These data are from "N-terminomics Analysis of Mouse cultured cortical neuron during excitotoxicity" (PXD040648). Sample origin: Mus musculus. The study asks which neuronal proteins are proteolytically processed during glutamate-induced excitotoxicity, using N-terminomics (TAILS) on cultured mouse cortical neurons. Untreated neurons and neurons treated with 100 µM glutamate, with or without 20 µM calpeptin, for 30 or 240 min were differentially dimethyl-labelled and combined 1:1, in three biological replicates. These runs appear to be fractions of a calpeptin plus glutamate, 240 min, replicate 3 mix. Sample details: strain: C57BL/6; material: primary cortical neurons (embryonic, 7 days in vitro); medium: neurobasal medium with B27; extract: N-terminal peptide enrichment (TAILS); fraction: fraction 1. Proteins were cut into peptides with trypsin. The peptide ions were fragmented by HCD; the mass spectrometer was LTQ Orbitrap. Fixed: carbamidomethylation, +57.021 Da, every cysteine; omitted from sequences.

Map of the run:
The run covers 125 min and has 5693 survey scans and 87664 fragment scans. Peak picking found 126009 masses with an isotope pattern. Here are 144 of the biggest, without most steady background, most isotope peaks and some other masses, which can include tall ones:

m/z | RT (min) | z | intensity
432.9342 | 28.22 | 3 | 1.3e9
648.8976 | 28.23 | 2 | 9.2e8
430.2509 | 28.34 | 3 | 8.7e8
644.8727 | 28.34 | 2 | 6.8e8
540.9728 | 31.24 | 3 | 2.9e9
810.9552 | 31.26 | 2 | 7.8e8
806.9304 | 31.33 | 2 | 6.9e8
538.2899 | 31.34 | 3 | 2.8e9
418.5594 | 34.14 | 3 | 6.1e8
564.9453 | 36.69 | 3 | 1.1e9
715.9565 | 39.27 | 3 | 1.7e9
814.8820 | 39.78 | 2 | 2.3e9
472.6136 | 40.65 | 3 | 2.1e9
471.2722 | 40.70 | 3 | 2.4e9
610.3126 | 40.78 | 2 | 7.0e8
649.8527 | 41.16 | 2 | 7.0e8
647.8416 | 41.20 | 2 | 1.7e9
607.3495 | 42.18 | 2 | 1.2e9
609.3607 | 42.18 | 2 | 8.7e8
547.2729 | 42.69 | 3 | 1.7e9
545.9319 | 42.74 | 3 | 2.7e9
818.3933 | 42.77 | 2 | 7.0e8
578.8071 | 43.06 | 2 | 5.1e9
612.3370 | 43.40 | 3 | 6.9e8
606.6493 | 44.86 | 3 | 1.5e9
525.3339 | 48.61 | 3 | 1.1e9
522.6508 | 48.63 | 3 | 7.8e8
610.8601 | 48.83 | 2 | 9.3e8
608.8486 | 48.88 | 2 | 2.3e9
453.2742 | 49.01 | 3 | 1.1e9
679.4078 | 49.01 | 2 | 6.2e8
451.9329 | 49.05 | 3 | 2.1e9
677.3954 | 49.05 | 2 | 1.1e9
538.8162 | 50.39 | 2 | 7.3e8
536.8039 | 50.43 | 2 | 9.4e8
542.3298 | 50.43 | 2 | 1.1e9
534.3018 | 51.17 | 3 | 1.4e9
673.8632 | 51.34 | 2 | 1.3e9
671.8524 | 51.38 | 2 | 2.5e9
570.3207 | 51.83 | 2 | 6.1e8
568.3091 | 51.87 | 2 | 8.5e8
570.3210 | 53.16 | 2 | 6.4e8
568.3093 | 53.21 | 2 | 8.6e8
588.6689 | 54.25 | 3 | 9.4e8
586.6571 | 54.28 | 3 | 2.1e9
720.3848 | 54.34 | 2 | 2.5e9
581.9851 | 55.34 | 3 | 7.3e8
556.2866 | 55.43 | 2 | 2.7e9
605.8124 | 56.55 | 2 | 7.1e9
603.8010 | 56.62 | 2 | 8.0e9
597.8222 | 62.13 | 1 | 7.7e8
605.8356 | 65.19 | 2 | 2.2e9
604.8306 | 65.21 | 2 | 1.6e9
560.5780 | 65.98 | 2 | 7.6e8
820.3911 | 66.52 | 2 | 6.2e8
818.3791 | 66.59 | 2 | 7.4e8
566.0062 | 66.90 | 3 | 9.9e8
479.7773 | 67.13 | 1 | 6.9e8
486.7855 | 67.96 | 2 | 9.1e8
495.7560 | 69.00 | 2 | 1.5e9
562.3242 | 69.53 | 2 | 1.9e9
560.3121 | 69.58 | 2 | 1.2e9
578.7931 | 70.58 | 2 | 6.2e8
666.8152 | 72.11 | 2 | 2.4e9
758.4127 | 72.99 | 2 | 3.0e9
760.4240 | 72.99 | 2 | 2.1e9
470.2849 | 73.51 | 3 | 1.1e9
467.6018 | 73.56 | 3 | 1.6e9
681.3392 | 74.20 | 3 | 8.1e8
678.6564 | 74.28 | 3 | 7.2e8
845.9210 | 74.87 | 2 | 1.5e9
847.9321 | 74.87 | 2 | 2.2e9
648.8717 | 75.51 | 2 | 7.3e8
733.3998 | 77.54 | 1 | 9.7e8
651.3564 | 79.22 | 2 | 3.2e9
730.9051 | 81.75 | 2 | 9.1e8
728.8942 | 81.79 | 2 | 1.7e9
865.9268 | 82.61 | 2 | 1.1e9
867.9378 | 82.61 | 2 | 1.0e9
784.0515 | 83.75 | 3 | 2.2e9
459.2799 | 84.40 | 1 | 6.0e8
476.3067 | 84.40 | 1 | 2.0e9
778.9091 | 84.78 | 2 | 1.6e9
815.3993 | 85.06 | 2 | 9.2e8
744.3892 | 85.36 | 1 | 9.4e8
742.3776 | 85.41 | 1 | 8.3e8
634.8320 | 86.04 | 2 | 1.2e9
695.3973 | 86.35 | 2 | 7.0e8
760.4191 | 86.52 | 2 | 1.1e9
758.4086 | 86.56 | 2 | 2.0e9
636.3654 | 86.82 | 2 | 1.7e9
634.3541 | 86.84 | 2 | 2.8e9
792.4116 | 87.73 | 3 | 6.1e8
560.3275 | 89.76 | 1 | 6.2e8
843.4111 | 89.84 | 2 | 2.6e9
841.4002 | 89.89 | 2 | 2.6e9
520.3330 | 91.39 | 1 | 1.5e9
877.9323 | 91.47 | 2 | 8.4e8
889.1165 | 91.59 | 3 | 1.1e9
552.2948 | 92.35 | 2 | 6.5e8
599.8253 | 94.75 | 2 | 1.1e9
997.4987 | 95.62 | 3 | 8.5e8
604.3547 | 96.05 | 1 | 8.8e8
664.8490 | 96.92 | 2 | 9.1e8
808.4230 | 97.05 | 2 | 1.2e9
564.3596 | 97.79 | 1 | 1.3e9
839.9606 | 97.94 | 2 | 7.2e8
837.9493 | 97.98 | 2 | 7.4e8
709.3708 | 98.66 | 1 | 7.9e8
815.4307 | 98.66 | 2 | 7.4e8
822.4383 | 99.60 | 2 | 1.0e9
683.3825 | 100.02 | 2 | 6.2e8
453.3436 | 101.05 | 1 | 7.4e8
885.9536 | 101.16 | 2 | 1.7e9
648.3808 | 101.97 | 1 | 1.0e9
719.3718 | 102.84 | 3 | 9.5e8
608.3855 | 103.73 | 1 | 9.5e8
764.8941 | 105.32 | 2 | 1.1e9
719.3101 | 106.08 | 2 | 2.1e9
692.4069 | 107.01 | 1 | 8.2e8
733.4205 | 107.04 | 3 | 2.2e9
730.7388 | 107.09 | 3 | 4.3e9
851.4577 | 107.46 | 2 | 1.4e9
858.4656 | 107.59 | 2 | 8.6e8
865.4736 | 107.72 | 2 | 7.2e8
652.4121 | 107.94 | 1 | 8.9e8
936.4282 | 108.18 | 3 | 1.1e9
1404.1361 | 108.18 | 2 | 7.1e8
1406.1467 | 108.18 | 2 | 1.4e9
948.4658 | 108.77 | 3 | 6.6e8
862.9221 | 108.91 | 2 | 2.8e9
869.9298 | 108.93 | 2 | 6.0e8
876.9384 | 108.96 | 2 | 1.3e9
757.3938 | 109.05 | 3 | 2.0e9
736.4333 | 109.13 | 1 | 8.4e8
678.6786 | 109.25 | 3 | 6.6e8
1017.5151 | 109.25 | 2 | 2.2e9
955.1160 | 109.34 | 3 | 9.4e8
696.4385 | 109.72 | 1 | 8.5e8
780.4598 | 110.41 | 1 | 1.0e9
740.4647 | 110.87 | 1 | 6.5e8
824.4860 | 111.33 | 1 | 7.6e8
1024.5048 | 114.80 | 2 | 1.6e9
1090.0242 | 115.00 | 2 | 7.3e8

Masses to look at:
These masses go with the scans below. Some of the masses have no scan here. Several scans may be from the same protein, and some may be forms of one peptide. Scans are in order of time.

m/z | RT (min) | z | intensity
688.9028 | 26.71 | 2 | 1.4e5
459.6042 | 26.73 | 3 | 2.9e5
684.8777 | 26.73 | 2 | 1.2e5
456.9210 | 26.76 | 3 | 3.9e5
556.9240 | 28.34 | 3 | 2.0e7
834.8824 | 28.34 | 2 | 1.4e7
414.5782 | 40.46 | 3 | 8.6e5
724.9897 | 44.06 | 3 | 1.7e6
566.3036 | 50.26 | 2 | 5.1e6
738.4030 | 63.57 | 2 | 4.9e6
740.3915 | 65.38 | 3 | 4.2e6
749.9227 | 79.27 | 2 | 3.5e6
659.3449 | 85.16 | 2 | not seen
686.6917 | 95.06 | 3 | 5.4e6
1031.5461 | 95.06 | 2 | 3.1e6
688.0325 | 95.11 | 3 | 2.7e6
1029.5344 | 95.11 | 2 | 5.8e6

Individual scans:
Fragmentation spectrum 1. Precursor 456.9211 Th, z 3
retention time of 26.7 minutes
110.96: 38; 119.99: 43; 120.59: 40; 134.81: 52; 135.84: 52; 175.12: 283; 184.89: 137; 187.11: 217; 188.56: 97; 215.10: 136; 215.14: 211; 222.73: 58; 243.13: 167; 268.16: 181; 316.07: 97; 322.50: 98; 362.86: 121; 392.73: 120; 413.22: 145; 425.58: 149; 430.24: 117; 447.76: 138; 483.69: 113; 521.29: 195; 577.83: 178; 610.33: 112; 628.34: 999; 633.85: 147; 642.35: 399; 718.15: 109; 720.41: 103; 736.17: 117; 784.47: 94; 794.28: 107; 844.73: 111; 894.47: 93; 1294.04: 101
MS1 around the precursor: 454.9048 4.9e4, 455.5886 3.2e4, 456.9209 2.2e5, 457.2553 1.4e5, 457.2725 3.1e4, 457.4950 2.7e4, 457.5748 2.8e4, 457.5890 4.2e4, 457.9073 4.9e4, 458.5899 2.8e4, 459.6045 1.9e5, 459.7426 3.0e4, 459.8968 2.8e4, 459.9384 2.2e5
Peptide: [Dimethyl]-GEIEQK[Dimethyl]PTPASR
Conf.: 90%
From: FERM, ARHGEF and pleckstrin domain-containing protein 1 (Farp1, F8VPU2)
Fragment assignments: {"y1 +R": 175.12, "y4 +PAS": 430.24, "y6 +PT": 628.34, "y7 +K[Dimethyl]": 784.47, "y7(2+)": 392.73, "y9(2+) +EQ": 521.29, "y10(2+) +I": 577.83, "y11(2+) +E": 642.35, "b2 +[Dimethyl]-GE": 215.10, "y4-17": 413.22, "y6-18": 610.33, "y8-18(2+)": 447.76, "a2": 187.11, "int EI-28": 215.14, "int EI": 243.13}

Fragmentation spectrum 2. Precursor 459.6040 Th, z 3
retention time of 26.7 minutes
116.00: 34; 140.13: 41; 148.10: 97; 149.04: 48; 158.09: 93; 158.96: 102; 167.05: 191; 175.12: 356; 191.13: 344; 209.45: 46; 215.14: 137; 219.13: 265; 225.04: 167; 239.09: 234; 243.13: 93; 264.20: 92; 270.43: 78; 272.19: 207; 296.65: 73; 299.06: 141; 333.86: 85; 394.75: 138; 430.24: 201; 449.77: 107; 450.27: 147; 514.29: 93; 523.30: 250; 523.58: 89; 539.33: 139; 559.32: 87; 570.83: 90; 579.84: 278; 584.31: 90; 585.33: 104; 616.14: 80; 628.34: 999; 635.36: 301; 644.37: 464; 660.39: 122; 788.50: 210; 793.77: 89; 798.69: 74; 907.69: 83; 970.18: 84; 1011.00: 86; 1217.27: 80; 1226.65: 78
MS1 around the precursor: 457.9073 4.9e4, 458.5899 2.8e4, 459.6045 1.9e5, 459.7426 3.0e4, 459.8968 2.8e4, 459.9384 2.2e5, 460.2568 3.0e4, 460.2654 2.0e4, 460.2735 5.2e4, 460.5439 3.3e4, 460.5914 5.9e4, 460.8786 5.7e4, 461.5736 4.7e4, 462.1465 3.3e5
Compared with scan 1, the neutral mass is about 8.05 Da heavier. The peaks in common include that scan's y1, y4 and y6.
Peptide: [Dimethyl:2H(4)]-GEIEQK[Dimethyl:2H(4)]PTPASR
Conf.: 90%
From: FERM, ARHGEF and pleckstrin domain-containing protein 1 (Farp1, F8VPU2)
Fragment assignments: {"y1 +R": 175.12, "y4 +PAS": 430.24, "y6 +PT": 628.34, "y7 +K[Dimethyl:2H(4)]": 788.50, "y7(2+)": 394.75, "y9(2+) +EQ": 523.30, "y10(2+) +I": 579.84, "y11(2+) +E": 644.37, "b2 +[Dimethyl:2H(4)]-GE": 219.13, "y1-17": 158.09, "y8-18(2+)": 449.77, "y8-17(2+)": 450.27, "y10-18(2+)": 570.83, "y11-18(2+)": 635.36, "b9-17(2+)": 514.29, "a2": 191.13, "int EI-28": 215.14, "int EI": 243.13}

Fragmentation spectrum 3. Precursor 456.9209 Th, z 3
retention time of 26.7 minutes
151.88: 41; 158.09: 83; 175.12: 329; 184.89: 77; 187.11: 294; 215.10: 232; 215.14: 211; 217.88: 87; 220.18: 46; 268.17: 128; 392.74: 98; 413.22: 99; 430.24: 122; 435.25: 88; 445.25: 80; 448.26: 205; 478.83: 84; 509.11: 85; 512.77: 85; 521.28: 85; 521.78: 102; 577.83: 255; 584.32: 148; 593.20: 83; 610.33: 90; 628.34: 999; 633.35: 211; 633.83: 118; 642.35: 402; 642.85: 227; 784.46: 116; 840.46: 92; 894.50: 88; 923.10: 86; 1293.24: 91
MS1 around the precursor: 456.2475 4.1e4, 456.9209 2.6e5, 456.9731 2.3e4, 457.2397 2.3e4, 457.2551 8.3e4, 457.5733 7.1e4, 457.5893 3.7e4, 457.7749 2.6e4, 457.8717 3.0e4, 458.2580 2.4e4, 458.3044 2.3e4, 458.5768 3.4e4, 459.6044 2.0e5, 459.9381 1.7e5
Same precursor as scan 1 and at about the same time. The peaks in common include scan 1's y1, y4, y6, y7, y7(2+), y9(2+), y10(2+) and y11(2+).
Peptide: [Dimethyl]-GEIEQK[Dimethyl]PTPASR
Conf.: 90%
From: FERM, ARHGEF and pleckstrin domain-containing protein 1 (Farp1, F8VPU2)
Fragment assignments: {"y1 +R": 175.12, "y4 +PAS": 430.24, "y6 +PT": 628.34, "y7 +K[Dimethyl]": 784.46, "y7(2+)": 392.74, "y9(2+) +EQ": 521.28, "y10(2+) +I": 577.83, "y11(2+) +E": 642.35, "b2 +[Dimethyl]-GE": 215.10, "y1-17": 158.09, "y4-17": 413.22, "y6-18": 610.33, "y8-18": 894.50, "y8-17(2+)": 448.26, "y9-17(2+)": 512.77, "y11-18(2+)": 633.35, "y11-17(2+)": 633.83, "a2": 187.11, "y9(2+) 13C": 521.78}

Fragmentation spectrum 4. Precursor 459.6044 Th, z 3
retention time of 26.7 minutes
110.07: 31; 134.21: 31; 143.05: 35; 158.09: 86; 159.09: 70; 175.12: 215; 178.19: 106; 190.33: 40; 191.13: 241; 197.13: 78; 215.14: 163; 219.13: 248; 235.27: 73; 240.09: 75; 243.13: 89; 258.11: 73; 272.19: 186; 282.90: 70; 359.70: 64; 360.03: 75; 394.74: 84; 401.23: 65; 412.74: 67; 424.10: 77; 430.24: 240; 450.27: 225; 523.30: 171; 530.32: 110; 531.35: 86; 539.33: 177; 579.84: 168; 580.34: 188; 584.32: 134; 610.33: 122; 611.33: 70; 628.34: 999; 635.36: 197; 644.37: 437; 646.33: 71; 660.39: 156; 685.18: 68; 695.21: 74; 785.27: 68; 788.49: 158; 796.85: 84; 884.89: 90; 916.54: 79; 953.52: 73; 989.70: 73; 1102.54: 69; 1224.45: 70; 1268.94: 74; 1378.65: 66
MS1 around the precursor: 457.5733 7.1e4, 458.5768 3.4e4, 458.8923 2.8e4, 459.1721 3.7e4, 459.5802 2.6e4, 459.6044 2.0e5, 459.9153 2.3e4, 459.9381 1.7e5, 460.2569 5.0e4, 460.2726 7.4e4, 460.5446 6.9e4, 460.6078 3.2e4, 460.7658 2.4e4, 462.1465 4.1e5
Same precursor as scan 2 and at about the same time. Recurring here: that scan's y1, y4, y6, y7, y7(2+), y9(2+), y10(2+) and y11(2+).
Peptide: [Dimethyl:2H(4)]-GEIEQK[Dimethyl:2H(4)]PTPASR
Conf.: 90%
From: FERM, ARHGEF and pleckstrin domain-containing protein 1 (Farp1, F8VPU2)
Fragment assignments: {"y1 +R": 175.12, "y4 +PAS": 430.24, "y6 +PT": 628.34, "y7 +K[Dimethyl:2H(4)]": 788.49, "y7(2+)": 394.74, "y8 +Q": 916.54, "y9(2+) +E": 523.30, "y10(2+) +I": 579.84, "y11(2+) +E": 644.37, "b2 +[Dimethyl:2H(4)]-GE": 219.13, "y1-17": 158.09, "y6-18": 610.33, "y8-17(2+)": 450.27, "y11-18(2+)": 635.36, "a2": 191.13, "int EI-28": 215.14, "int EI": 243.13, "int EQ": 258.11, "int IEQK[Dimethyl:2H(4)]": 531.35, "y10(2+) 13C": 580.34}

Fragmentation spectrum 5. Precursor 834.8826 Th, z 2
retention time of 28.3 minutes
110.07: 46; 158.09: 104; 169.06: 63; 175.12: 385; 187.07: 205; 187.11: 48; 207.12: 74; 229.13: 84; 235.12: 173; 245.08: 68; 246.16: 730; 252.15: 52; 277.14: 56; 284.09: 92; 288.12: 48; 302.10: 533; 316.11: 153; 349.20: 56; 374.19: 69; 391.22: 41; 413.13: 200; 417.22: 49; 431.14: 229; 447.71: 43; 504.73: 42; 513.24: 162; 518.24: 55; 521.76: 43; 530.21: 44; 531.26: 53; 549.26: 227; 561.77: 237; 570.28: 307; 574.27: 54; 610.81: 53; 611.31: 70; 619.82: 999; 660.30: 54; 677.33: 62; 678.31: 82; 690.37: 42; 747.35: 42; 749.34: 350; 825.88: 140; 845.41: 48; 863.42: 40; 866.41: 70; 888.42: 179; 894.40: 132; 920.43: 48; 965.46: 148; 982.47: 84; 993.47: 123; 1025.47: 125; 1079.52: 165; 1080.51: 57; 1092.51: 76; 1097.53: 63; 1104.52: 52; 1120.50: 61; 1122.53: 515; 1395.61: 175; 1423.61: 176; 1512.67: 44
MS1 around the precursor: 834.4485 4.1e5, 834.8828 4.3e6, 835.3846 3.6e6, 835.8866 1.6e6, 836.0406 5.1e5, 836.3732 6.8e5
Peptide: [Acetyl]-SGEDVPHRAESSEAR
Conf.: 99%
From: 26S proteasome non-ATPase regulatory subunit 9 (Psmd9, Q9CR00)
Fragment assignments: {"y1 +R": 175.12, "y2 +A": 246.16, "y5 +SSE": 549.26, "y6 +E": 678.31, "y7 +A": 749.34, "y9(2+) +HR": 521.76, "y10(2+) +P": 570.28, "y11(2+) +V": 619.82, "y12(2+) +D": 677.33, "b2 +[Acetyl]-SG": 187.07, "b3 +E": 316.11, "b4 +D": 431.14, "b5 +V": 530.21, "b8 +PHR": 920.43, "b10 +AE": 1120.50, "b13 +SSE": 1423.61, "y1-17": 158.09, "y2-17": 229.13, "y5-18": 531.26, "y8-17": 888.42, "y9-17": 1025.47, "y9-17(2+)": 513.24, "y10-17": 1122.53, "y10-17(2+)": 561.77, "y11-18(2+)": 610.81, "y11-17(2+)": 611.31, "b2-18": 169.06, "b4-18": 413.13, "a3": 288.12, "a10": 1092.51, "a13": 1395.61, "p-18(2+)": 825.88, "int PH-28": 207.12, "int PH": 235.12, "int ED": 245.08, "int GED-18": 284.09, "int GED": 302.10, "imm(H)": 110.07}

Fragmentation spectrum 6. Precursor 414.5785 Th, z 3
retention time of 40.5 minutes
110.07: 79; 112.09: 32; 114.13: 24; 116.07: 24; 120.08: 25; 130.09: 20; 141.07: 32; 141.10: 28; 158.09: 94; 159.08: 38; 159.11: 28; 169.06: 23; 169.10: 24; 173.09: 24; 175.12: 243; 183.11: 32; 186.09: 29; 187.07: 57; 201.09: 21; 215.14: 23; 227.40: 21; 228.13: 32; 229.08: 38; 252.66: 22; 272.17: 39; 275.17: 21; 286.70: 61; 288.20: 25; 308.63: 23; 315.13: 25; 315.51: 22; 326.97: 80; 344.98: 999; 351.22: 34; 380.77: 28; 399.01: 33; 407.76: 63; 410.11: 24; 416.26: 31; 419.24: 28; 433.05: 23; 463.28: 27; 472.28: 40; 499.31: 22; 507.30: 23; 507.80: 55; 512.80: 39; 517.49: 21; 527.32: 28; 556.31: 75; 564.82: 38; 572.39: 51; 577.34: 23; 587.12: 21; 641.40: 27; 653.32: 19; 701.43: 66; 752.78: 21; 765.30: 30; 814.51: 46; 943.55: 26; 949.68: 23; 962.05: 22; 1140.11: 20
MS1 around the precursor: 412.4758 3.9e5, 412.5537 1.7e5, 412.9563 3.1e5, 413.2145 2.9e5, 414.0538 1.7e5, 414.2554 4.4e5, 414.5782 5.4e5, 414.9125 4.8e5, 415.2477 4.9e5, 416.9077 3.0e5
Peptide: INAEIEK[Dimethyl]QLR
Conf.: 90%
From: Guanine nucleotide-binding protein subunit alpha-11 (Gna11, P21278)
Fragment assignments: {"y1 +R": 175.12, "y2 +L": 288.20, "y3 +Q": 416.26, "y4 +K[Dimethyl]": 572.39, "y4(2+)": 286.70, "y5 +E": 701.43, "y5(2+)": 351.22, "y6 +I": 814.51, "y6(2+)": 407.76, "y7 +E": 943.55, "y7(2+)": 472.28, "y8(2+) +A": 507.80, "y9(2+) +N": 564.82, "b2 +IN": 228.13, "y1-17": 158.09, "y7-18(2+)": 463.28, "y9-17(2+)": 556.31, "b6-17": 653.32, "int NAE": 315.13, "int IEK[Dimethyl]Q": 527.32, "imm(R-17)": 112.09}

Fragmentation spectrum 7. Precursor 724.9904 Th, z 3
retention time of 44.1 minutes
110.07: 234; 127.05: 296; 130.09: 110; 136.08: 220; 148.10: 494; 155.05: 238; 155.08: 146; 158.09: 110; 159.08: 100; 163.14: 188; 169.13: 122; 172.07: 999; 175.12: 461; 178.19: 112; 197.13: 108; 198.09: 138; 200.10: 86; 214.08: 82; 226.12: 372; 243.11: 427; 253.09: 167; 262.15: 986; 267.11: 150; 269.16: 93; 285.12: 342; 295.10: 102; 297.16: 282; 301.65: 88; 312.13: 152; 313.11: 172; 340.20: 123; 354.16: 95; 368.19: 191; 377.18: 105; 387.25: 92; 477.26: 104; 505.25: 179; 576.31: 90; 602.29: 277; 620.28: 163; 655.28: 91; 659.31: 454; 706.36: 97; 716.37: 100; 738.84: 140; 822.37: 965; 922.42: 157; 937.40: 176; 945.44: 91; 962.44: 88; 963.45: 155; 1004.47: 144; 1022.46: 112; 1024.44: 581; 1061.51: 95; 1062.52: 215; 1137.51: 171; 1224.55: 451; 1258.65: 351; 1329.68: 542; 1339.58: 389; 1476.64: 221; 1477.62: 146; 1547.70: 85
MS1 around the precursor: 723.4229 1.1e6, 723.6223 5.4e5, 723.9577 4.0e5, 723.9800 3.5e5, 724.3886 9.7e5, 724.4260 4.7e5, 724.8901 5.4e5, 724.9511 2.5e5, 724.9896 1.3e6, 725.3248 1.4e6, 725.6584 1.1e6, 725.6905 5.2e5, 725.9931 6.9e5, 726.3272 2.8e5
Peptide: GNASPGAAAHDSISDYGPQDSR
Conf.: 99%
From: Transcription factor 20 (Tcf20, Q9EPQ8)
Fragment assignments: {"y1 +R": 175.12, "y2 +S": 262.15, "y3 +D": 377.18, "y5 +PQ": 602.29, "y5(2+)": 301.65, "y6 +G": 659.31, "y7 +Y": 822.37, "y8 +D": 937.40, "y9 +S": 1024.44, "y10 +I": 1137.51, "y11 +S": 1224.55, "y12 +D": 1339.58, "y13 +H": 1476.64, "y18(2+)": 922.42, "b2 +GN": 172.07, "b3 +A": 243.11, "y1-17": 158.09, "b2-17": 155.05, "b4-18": 312.13, "b4-17": 313.11, "int PG": 155.08, "int AS": 159.08, "int GAA": 200.10, "int PQ": 226.12, "int HD": 253.09, "int PGAA": 297.16, "int PGAAA": 368.19, "imm(H)": 110.07, "imm(Y)": 136.08}

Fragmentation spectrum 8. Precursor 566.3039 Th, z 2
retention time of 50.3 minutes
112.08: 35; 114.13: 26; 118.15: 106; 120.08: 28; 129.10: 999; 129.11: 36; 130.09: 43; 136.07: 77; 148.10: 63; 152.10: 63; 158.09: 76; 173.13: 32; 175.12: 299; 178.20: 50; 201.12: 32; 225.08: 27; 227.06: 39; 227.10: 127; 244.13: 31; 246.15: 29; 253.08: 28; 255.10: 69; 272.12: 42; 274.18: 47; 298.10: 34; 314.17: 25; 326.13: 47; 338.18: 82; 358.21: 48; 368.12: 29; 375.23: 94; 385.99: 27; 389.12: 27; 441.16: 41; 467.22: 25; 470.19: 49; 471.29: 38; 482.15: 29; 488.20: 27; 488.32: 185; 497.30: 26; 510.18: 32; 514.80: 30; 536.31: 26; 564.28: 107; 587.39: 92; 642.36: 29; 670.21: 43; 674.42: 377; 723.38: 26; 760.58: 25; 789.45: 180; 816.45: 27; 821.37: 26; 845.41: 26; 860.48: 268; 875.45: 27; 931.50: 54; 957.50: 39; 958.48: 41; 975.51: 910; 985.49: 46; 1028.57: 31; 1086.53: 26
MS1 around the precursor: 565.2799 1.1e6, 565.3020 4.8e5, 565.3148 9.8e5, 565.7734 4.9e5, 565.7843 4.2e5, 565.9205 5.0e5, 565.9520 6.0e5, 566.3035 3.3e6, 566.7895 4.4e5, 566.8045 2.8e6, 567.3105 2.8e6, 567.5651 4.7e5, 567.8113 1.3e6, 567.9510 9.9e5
Peptide: [Dimethyl]-QDADSVITVR
Conf.: 90%
From: Golgi resident protein GCP60 (Acbd3, Q8BMP6)
Fragment assignments: {"y1 +R": 175.12, "y2 +V": 274.18, "y3 +T": 375.23, "y4 +I": 488.32, "y5 +V": 587.39, "y6 +S": 674.42, "y7 +D": 789.45, "y8 +A": 860.48, "y9 +D": 975.51, "b2 +[Dimethyl]-QD": 272.12, "y1-17": 158.09, "y3-17": 358.21, "y4-17": 471.29, "y9-17": 958.48, "b2-17": 255.10, "b3-17": 326.13, "b4-17": 441.16, "a1": 129.10, "a2": 244.13, "int TV-28": 173.13, "int TV": 201.12, "imm(R)": 129.11}

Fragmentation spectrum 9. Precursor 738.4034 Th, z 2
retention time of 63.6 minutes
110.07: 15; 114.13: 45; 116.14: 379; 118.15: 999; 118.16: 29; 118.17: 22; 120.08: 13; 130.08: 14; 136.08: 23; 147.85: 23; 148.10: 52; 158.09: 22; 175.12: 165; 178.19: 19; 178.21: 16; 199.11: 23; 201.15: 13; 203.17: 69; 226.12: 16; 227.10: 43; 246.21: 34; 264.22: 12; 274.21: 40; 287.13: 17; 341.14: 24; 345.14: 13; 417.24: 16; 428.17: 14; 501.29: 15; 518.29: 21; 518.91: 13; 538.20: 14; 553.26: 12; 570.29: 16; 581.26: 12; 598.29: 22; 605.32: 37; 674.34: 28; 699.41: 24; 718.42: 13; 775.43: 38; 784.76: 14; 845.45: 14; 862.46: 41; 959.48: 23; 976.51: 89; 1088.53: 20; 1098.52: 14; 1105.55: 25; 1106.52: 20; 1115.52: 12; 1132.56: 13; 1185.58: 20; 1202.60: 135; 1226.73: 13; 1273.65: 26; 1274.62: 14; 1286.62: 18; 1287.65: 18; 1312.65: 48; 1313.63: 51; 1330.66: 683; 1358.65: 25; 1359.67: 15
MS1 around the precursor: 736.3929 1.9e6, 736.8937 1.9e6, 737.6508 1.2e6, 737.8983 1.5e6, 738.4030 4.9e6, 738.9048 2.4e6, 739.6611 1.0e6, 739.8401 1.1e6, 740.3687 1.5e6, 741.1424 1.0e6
Peptide: [Dimethyl:2H(4)]-LGAPENSGISTLER
Conf.: 90%
From: FERM, ARHGEF and pleckstrin domain-containing protein 1 (Farp1, F8VPU2)
Fragment assignments: {"y1 +R": 175.12, "y3 +LE": 417.24, "y4 +T": 518.29, "y5 +S": 605.32, "y6 +I": 718.42, "y7 +G": 775.43, "y8 +S": 862.46, "y9 +N": 976.51, "y10 +E": 1105.55, "y11 +P": 1202.60, "y12 +A": 1273.65, "y13 +G": 1330.66, "b2 +[Dimethyl:2H(4)]-LG": 203.17, "b3 +A": 274.21, "y1-17": 158.09, "y2-17": 287.13, "y9-17": 959.48, "y10-17": 1088.53, "y11-17": 1185.58, "y13-18": 1312.65, "y13-17": 1313.63, "a1": 118.15, "a3": 246.21, "int PE-28": 199.11, "int GAP": 226.12, "int PE": 227.10, "int PEN": 341.14, "int PENS": 428.17, "int PENSGI": 598.29}

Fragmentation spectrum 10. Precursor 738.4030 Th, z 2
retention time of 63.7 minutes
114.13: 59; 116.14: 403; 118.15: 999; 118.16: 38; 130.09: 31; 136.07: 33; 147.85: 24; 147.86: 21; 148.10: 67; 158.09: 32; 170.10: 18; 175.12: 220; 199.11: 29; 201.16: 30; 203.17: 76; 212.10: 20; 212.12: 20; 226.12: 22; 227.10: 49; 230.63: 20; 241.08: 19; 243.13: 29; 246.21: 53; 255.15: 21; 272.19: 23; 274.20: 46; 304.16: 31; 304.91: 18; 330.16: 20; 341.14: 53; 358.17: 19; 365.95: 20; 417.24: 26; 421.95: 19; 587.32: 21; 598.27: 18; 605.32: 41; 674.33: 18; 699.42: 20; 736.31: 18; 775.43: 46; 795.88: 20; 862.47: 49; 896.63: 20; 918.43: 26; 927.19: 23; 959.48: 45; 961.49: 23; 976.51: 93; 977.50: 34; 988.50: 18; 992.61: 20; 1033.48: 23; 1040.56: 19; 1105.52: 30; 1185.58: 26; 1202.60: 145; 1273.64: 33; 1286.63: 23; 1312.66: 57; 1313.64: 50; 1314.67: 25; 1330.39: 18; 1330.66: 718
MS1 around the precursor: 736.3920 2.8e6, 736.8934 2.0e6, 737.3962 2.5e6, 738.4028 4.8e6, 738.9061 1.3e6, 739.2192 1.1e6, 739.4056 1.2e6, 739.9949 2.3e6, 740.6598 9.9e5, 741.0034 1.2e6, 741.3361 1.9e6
Same precursor as scan 9 and at about the same time. Recurring here: that scan's y3, y5, y7, y8, y9, y11, y12 and y13.
Peptide: [Dimethyl:2H(4)]-LGAPENSGISTLER
Conf.: 90%
From: FERM, ARHGEF and pleckstrin domain-containing protein 1 (Farp1, F8VPU2)
Fragment assignments: {"y1 +R": 175.12, "y2 +E": 304.16, "y3 +L": 417.24, "y5 +ST": 605.32, "y7 +GI": 775.43, "y8 +S": 862.47, "y9 +N": 976.51, "y11 +PE": 1202.60, "y12 +A": 1273.64, "y13 +G": 1330.66, "b2 +[Dimethyl:2H(4)]-LG": 203.17, "b3 +A": 274.20, "y1-17": 158.09, "y5-18": 587.32, "y9-17": 959.48, "y11-17": 1185.58, "y13-18": 1312.66, "y13-17": 1313.64, "a1": 118.15, "a3": 246.21, "int PE-28": 199.11, "int GAP": 226.12, "int PE": 227.10, "int LE": 243.13, "int PEN": 341.14}

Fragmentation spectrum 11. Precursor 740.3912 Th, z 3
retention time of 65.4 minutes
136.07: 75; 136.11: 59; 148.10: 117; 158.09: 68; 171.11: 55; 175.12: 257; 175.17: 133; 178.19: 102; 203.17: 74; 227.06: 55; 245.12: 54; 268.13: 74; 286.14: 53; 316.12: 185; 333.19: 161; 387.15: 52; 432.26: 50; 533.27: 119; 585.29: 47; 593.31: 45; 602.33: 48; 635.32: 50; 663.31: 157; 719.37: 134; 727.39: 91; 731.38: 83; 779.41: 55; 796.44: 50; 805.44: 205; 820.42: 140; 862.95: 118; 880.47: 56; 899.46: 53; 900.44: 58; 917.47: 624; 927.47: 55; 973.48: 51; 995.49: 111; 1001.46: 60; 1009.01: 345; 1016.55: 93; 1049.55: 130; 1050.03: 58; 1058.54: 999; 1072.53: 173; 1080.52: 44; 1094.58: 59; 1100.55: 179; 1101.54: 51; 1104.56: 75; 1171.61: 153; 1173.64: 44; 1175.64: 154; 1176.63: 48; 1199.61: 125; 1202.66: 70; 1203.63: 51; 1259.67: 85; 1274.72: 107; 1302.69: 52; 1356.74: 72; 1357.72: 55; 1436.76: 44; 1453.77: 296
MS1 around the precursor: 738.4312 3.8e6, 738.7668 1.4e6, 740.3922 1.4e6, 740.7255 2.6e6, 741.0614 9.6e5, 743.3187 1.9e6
Peptide: [Dimethyl:2H(4)]-AVYEDRPPGSVVPTSVAEASR
Conf.: 90%
From: WD repeat-containing protein 13 (Wdr13, Q91V09)
Fragment assignments: {"y1 +R": 175.12, "y3 +AS": 333.19, "y5 +AE": 533.27, "y7 +SV": 719.37, "y8 +T": 820.42, "y9 +P": 917.47, "y10 +V": 1016.55, "y12 +SV": 1202.66, "y13 +G": 1259.67, "y14 +P": 1356.74, "y15 +P": 1453.77, "y15(2+)": 727.39, "y16(2+) +R": 805.44, "y17(2+) +D": 862.95, "y18(2+) +E": 927.47, "y19(2+) +Y": 1009.01, "y20(2+) +V": 1058.54, "b2 +[Dimethyl:2H(4)]-AV": 203.17, "b10": 1104.56, "b11 +V": 1203.63, "b11(2+)": 602.33, "b12 +V": 1302.69, "y1-17": 158.09, "y2-17": 245.12, "y9-18": 899.46, "y9-17": 900.44, "y15-17": 1436.76, "y16-18(2+)": 796.44, "y20-18(2+)": 1049.55, "y20-17(2+)": 1050.03, "b11-18(2+)": 593.31, "a2": 175.17, "a11": 1175.64, "int VA": 171.11, "int PTS-18": 268.13, "int PTS": 286.14, "int PTSVAE": 585.29, "imm(Y)": 136.07}

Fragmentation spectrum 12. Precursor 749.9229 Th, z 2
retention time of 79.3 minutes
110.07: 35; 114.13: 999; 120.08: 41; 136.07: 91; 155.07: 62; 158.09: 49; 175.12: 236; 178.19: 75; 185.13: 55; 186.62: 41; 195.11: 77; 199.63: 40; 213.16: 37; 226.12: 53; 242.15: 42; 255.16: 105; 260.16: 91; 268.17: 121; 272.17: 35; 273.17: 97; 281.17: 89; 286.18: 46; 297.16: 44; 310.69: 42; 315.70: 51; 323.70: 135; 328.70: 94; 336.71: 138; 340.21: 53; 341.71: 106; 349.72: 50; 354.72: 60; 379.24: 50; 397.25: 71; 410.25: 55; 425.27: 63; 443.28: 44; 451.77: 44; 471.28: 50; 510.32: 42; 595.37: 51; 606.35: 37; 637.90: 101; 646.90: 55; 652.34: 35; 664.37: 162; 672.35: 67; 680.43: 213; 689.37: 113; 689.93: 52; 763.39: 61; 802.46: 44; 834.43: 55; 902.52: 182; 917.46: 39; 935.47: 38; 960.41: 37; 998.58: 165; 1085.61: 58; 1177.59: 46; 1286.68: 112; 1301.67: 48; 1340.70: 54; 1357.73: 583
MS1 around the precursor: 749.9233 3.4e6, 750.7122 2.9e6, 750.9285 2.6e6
Peptide: [Dimethyl]-LASNSPVLPQAFAR
Conf.: 90%
From: 26S proteasome non-ATPase regulatory subunit 9 (Psmd9, Q9CR00)
Fragment assignments: {"y1 +R": 175.12, "y6": 689.37, "y7 +L": 802.46, "y9 +PV": 998.58, "y10 +S": 1085.61, "y12 +SN": 1286.68, "y13 +A": 1357.73, "b2 +[Dimethyl]-LA": 213.16, "y1-17": 158.09, "y6-17": 672.35, "y13-17": 1340.70, "a1": 114.13, "int PQ": 226.12, "int PQA": 297.16, "int SPVL": 397.25, "imm(F)": 120.08}

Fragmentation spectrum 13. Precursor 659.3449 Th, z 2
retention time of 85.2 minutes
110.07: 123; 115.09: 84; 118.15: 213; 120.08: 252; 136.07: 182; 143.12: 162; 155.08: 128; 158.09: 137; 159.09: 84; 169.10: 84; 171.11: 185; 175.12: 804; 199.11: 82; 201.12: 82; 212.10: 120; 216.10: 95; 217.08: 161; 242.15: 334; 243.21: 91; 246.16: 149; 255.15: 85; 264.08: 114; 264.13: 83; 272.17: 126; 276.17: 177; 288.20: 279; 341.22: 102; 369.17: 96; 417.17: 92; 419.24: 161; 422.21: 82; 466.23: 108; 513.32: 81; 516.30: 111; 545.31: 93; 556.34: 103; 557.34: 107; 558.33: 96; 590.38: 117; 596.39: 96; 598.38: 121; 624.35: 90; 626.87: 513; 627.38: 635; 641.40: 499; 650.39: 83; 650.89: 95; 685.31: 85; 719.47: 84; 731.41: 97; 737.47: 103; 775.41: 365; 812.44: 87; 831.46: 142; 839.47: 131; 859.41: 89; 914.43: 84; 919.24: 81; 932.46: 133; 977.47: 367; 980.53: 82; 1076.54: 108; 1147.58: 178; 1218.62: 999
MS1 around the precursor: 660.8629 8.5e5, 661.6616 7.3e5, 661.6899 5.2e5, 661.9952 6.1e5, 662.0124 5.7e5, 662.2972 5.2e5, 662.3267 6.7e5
Peptide: [Dimethyl]-AAAVSDIQDLMR
Conf.: 90%
From: 26S proteasome non-ATPase regulatory subunit 9 (Psmd9, Q9CR00)
Fragment assignments: {"y1 +R": 175.12, "y3 +LM": 419.24, "y6 +IQD": 775.41, "y8 +SD": 977.47, "y9 +V": 1076.54, "y10 +A": 1147.58, "y11 +A": 1218.62, "b2 +[Dimethyl]-AA": 171.11, "b3 +A": 242.15, "b4 +V": 341.22, "y1-17": 158.09, "a2": 143.12}

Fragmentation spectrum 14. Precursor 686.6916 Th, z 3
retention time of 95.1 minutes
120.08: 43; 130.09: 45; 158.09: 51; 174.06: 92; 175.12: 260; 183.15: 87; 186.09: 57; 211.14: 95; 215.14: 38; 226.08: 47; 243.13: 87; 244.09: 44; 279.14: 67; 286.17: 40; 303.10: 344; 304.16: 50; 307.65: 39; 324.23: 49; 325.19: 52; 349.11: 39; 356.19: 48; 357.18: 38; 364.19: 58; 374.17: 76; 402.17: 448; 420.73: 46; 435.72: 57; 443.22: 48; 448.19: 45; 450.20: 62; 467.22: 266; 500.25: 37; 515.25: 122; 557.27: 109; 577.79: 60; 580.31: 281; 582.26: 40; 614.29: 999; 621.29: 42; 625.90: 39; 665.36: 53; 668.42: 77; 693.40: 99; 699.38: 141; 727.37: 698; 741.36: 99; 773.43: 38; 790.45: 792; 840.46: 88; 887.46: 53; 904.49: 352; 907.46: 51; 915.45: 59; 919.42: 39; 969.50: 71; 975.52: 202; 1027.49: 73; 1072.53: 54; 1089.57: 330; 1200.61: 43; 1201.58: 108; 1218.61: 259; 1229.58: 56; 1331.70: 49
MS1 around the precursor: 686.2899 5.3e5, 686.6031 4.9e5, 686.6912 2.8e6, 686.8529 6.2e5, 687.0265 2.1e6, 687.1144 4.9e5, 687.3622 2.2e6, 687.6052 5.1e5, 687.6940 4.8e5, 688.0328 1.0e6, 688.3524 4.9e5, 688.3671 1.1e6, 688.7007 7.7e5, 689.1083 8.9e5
Peptide: [Dimethyl]-VGGGGSGGGLLENANPLIYER
Conf.: 90%
From: Cytosolic iron-sulfur assembly component 2B (Ciao2b, Q9D187)
Fragment assignments: {"y1 +R": 175.12, "y2 +E": 304.16, "y3 +Y": 467.22, "y4 +I": 580.31, "y5 +L": 693.40, "y6 +P": 790.45, "y7 +N": 904.49, "y8 +A": 975.52, "y9 +N": 1089.57, "y10 +E": 1218.61, "y11 +L": 1331.70, "b5": 356.19, "b6 +S": 443.22, "b7 +G": 500.25, "b8 +G": 557.27, "b9 +G": 614.29, "b10 +L": 727.37, "b11 +L": 840.46, "b12 +E": 969.50, "y1-17": 158.09, "y3-17": 450.20, "y7-17": 887.46, "y9-17": 1072.53, "y10-18": 1200.61, "y10-17": 1201.58, "a10": 699.38, "int PL-28": 183.15, "int NA": 186.09, "int PL": 211.14, "int LE-28": 215.14, "int EN-18": 226.08, "int LE": 243.13, "int EN": 244.09, "int PLI": 324.23, "int NPL": 325.19, "int LEN": 357.18}

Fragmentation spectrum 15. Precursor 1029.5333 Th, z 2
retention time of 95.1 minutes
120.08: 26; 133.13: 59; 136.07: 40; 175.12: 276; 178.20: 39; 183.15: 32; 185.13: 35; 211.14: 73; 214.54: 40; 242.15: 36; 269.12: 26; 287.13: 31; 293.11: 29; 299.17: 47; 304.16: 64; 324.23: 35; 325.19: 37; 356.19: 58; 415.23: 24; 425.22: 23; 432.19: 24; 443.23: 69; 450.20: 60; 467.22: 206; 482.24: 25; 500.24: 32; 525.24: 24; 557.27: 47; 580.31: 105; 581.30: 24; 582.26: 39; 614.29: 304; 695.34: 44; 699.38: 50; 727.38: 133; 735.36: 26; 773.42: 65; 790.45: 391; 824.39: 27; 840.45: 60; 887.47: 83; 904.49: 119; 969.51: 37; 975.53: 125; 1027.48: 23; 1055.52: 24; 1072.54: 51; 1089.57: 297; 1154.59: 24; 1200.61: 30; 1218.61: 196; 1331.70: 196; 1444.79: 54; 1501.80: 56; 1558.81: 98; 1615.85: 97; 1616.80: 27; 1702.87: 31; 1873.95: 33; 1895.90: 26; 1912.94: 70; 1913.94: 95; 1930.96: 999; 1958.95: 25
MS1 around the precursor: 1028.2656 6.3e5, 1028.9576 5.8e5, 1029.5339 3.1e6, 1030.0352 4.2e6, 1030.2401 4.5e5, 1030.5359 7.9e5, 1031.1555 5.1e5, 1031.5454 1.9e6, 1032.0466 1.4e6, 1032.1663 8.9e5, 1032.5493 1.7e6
Same neutral mass as scan 14, at another charge and at about the same time. Shared peaks include scan 14's y3, y4, y6, y7, y8, y9, y10 and y11.
Peptide: [Dimethyl]-VGGGGSGGGLLENANPLIYER
Conf.: 90%
From: Cytosolic iron-sulfur assembly component 2B (Ciao2b, Q9D187)
Fragment assignments: {"y1 +R": 175.12, "y2 +E": 304.16, "y3 +Y": 467.22, "y4 +I": 580.31, "y6 +PL": 790.45, "y7 +N": 904.49, "y8 +A": 975.53, "y9 +N": 1089.57, "y10 +E": 1218.61, "y11 +L": 1331.70, "y12 +L": 1444.79, "y13 +G": 1501.80, "y14 +G": 1558.81, "y15 +G": 1615.85, "y16 +S": 1702.87, "y19 +GGG": 1873.95, "y20 +G": 1930.96, "b2 +[Dimethyl]-VG": 185.13, "b3 +G": 242.15, "b4 +G": 299.17, "b5 +G": 356.19, "b6 +S": 443.23, "b7 +G": 500.24, "b8 +G": 557.27, "b9 +G": 614.29, "b10 +L": 727.38, "b11 +L": 840.45, "b12 +E": 969.51, "b14 +NA": 1154.59, "y2-17": 287.13, "y3-17": 450.20, "y6-17": 773.42, "y7-17": 887.47, "y9-17": 1072.54, "y10-18": 1200.61, "y20-18": 1912.94, "y20-17": 1913.94, "b6-18": 425.22, "b7-18": 482.24, "a6": 415.23, "a10": 699.38, "int PL-28": 183.15, "int PL": 211.14, "int YE": 293.11, "int PLI": 324.23, "int NPL": 325.19, "imm(Y)": 136.07}

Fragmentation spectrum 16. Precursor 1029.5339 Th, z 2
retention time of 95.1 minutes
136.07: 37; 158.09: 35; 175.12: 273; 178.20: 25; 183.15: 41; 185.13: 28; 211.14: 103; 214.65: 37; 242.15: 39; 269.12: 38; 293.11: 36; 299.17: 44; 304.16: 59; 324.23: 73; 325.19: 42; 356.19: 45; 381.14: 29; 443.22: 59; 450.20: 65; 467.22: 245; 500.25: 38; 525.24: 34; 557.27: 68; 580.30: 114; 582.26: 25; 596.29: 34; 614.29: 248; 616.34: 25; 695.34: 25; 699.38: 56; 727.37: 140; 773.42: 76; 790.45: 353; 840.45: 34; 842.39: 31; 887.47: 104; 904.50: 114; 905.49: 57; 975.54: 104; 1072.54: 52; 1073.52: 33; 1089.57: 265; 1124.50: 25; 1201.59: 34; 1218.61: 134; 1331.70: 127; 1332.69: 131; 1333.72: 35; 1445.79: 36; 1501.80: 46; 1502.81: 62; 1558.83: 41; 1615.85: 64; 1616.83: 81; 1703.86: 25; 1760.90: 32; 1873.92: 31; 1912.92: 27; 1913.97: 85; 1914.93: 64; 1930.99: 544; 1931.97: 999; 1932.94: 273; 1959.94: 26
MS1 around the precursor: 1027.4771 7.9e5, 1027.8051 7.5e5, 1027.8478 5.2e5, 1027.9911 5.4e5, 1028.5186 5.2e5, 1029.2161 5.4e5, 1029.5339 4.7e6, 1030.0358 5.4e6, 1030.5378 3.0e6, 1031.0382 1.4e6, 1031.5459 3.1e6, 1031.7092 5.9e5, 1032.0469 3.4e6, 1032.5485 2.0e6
Same neutral mass as scan 14, at another charge and at about the same time. Recurring here: that scan's y3, y4, y6, y7, y8, y9, y10 and y11.
Peptide: [Dimethyl]-VGGGGSGGGLLENANPLIYER
Conf.: 90%
From: Cytosolic iron-sulfur assembly component 2B (Ciao2b, Q9D187)
Fragment assignments: {"y1 +R": 175.12, "y2 +E": 304.16, "y3 +Y": 467.22, "y4 +I": 580.30, "y6 +PL": 790.45, "y7 +N": 904.50, "y8 +A": 975.54, "y9 +N": 1089.57, "y10 +E": 1218.61, "y11 +L": 1331.70, "y13 +GL": 1501.80, "y14 +G": 1558.83, "y15 +G": 1615.85, "y19": 1873.92, "y20 +G": 1930.99, "b2 +[Dimethyl]-VG": 185.13, "b3 +G": 242.15, "b4 +G": 299.17, "b5 +G": 356.19, "b6 +S": 443.22, "b7 +G": 500.25, "b8 +G": 557.27, "b9 +G": 614.29, "b10 +L": 727.37, "b11 +L": 840.45, "y1-17": 158.09, "y3-17": 450.20, "y6-17": 773.42, "y7-17": 887.47, "y9-17": 1072.54, "y10-17": 1201.59, "b9-18": 596.29, "a10": 699.38, "int PL-28": 183.15, "int PL": 211.14, "int YE": 293.11, "int PLI": 324.23, "int NPL": 325.19, "imm(Y)": 136.07, "y13 13C": 1502.81}

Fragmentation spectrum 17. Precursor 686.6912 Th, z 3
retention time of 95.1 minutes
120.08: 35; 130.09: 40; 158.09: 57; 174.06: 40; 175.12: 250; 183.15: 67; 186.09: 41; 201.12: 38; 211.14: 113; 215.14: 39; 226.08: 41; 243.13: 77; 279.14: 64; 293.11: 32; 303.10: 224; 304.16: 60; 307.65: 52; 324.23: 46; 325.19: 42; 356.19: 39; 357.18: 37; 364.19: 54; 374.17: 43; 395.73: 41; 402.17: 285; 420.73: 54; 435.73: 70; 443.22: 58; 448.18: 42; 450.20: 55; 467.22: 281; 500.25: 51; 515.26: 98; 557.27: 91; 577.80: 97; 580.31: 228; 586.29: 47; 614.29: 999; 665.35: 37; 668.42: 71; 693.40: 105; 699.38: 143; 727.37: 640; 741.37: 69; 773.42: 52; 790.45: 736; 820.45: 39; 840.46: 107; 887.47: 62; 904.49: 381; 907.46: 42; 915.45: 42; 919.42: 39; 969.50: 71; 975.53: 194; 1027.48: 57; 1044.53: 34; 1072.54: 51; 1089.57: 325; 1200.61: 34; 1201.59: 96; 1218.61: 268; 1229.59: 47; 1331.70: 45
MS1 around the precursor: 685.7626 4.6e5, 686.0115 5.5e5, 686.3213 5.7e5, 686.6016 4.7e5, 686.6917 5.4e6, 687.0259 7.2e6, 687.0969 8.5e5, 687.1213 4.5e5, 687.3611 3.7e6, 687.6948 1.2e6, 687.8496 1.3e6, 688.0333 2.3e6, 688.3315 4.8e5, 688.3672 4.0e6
The same neutral mass as scan 15, at another charge and at about the same time. Shared peaks include that scan's y3, y4, y6, y7, y8, y9, y10 and y11.
Peptide: [Dimethyl]-VGGGGSGGGLLENANPLIYER
Conf.: 90%
From: Cytosolic iron-sulfur assembly component 2B (Ciao2b, Q9D187)
Fragment assignments: {"y1 +R": 175.12, "y2 +E": 304.16, "y3 +Y": 467.22, "y4 +I": 580.31, "y5 +L": 693.40, "y6 +P": 790.45, "y6(2+)": 395.73, "y7 +N": 904.49, "y8 +A": 975.53, "y9 +N": 1089.57, "y10 +E": 1218.61, "y11 +L": 1331.70, "b5": 356.19, "b6 +S": 443.22, "b7 +G": 500.25, "b8 +G": 557.27, "b9 +G": 614.29, "b10 +L": 727.37, "b11 +L": 840.46, "b12 +E": 969.50, "y1-17": 158.09, "y3-17": 450.20, "y6-17": 773.42, "y7-17": 887.47, "y9-17": 1072.54, "y10-17": 1201.59, "a9": 586.29, "a10": 699.38, "int PL-28": 183.15, "int NA": 186.09, "int PL": 211.14, "int LE-28": 215.14, "int LE": 243.13, "int YE": 293.11, "int PLI": 324.23, "int NPL": 325.19, "int LEN": 357.18}

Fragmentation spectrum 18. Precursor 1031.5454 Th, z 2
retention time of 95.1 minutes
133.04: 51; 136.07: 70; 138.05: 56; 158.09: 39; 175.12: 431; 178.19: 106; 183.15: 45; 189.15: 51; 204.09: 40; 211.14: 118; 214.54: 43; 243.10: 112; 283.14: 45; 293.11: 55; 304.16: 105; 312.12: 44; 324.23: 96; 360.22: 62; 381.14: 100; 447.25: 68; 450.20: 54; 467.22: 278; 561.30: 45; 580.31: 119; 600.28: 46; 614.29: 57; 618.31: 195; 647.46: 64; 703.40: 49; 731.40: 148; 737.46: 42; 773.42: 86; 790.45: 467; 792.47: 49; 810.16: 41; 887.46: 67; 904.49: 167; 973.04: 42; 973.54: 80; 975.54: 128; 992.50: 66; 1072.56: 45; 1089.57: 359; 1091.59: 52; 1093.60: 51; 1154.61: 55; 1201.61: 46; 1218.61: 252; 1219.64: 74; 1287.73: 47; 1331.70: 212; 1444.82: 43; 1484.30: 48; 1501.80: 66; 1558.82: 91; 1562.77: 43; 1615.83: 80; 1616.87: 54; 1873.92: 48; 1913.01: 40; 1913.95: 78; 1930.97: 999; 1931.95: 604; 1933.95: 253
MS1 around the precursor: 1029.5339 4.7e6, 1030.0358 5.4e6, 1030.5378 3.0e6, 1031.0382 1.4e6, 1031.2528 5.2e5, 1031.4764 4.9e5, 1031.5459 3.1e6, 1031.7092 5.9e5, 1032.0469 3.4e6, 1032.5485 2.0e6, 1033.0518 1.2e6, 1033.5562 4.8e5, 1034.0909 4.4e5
Relative to scan 16, this peptide measures about 4.02 Da heavier. The peaks in common include that scan's y9, y10, y11, y13, y14, y15, y19 and y20. Shifted by that mass: that scan's b2 to 189.15, b5 to 360.22, b6 to 447.25, b8 to 561.30, b9 to 618.31.
Peptide: [Dimethyl:2H(4)]-VGGGGSGGGLLENANPLIYER
Conf.: 90%
From: Cytosolic iron-sulfur assembly component 2B (Ciao2b, Q9D187)
Fragment assignments: {"y1 +R": 175.12, "y2 +E": 304.16, "y3 +Y": 467.22, "y4 +I": 580.31, "y6 +PL": 790.45, "y7 +N": 904.49, "y8 +A": 975.54, "y9 +N": 1089.57, "y10 +E": 1218.61, "y11 +L": 1331.70, "y13 +GL": 1501.80, "y14 +G": 1558.82, "y15 +G": 1615.83, "y19": 1873.92, "y20 +G": 1930.97, "b2 +[Dimethyl:2H(4)]-VG": 189.15, "b5 +GGG": 360.22, "b6 +S": 447.25, "b8 +GG": 561.30, "b9 +G": 618.31, "b10 +L": 731.40, "b12 +LE": 973.54, "y1-17": 158.09, "y3-17": 450.20, "y6-17": 773.42, "y7-17": 887.46, "y9-17": 1072.56, "y10-17": 1201.61, "y20-17": 1913.95, "int PL-28": 183.15, "int PL": 211.14, "int ANP": 283.14, "int YE": 293.11, "int PLI": 324.23, "imm(Y)": 136.07}

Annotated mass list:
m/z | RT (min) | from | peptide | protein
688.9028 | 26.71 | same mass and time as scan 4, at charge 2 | [Dimethyl:2H(4)]-GEIEQK[Dimethyl:2H(4)]PTPASR | Farp1
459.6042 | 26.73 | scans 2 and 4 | [Dimethyl:2H(4)]-GEIEQK[Dimethyl:2H(4)]PTPASR | Farp1
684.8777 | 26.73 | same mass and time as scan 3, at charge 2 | [Dimethyl]-GEIEQK[Dimethyl]PTPASR | Farp1
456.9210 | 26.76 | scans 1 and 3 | [Dimethyl]-GEIEQK[Dimethyl]PTPASR | Farp1
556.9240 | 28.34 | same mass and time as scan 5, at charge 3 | [Acetyl]-SGEDVPHRAESSEAR | Psmd9
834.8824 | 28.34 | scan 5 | [Acetyl]-SGEDVPHRAESSEAR | Psmd9
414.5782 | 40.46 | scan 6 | INAEIEK[Dimethyl]QLR | Gna11
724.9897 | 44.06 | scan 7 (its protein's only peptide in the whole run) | GNASPGAAAHDSISDYGPQDSR | Tcf20 (rests on one peptide)
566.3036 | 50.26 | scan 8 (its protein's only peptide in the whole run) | [Dimethyl]-QDADSVITVR | Acbd3 (rests on one peptide)
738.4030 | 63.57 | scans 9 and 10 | [Dimethyl:2H(4)]-LGAPENSGISTLER | Farp1
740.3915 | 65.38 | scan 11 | [Dimethyl:2H(4)]-AVYEDRPPGSVVPTSVAEASR | Wdr13
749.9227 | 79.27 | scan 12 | [Dimethyl]-LASNSPVLPQAFAR | Psmd9
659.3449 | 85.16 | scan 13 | [Dimethyl]-AAAVSDIQDLMR | Psmd9
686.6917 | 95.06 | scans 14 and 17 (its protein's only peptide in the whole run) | [Dimethyl]-VGGGGSGGGLLENANPLIYER | Ciao2b (rests on one peptide)
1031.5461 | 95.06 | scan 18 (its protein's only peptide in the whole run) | [Dimethyl:2H(4)]-VGGGGSGGGLLENANPLIYER | Ciao2b (rests on one peptide)
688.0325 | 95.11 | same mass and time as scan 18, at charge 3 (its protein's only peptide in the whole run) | [Dimethyl:2H(4)]-VGGGGSGGGLLENANPLIYER | Ciao2b (rests on one peptide)
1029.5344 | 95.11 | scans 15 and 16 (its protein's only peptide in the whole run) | [Dimethyl]-VGGGGSGGGLLENANPLIYER | Ciao2b (rests on one peptide)

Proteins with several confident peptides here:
- Scans 1, 2, 3, 4, 9 and 10: 2 peptides of FERM, ARHGEF and pleckstrin domain-containing protein 1 (Farp1, F8VPU2). These scans cover residues 2-27 of its 1048 residues.
- Scans 5, 12 and 13: 3 peptides of 26S proteasome non-ATPase regulatory subunit 9 (Psmd9, Q9CR00). These scans cover residues 2-28 and 124-137 of its 222 residues.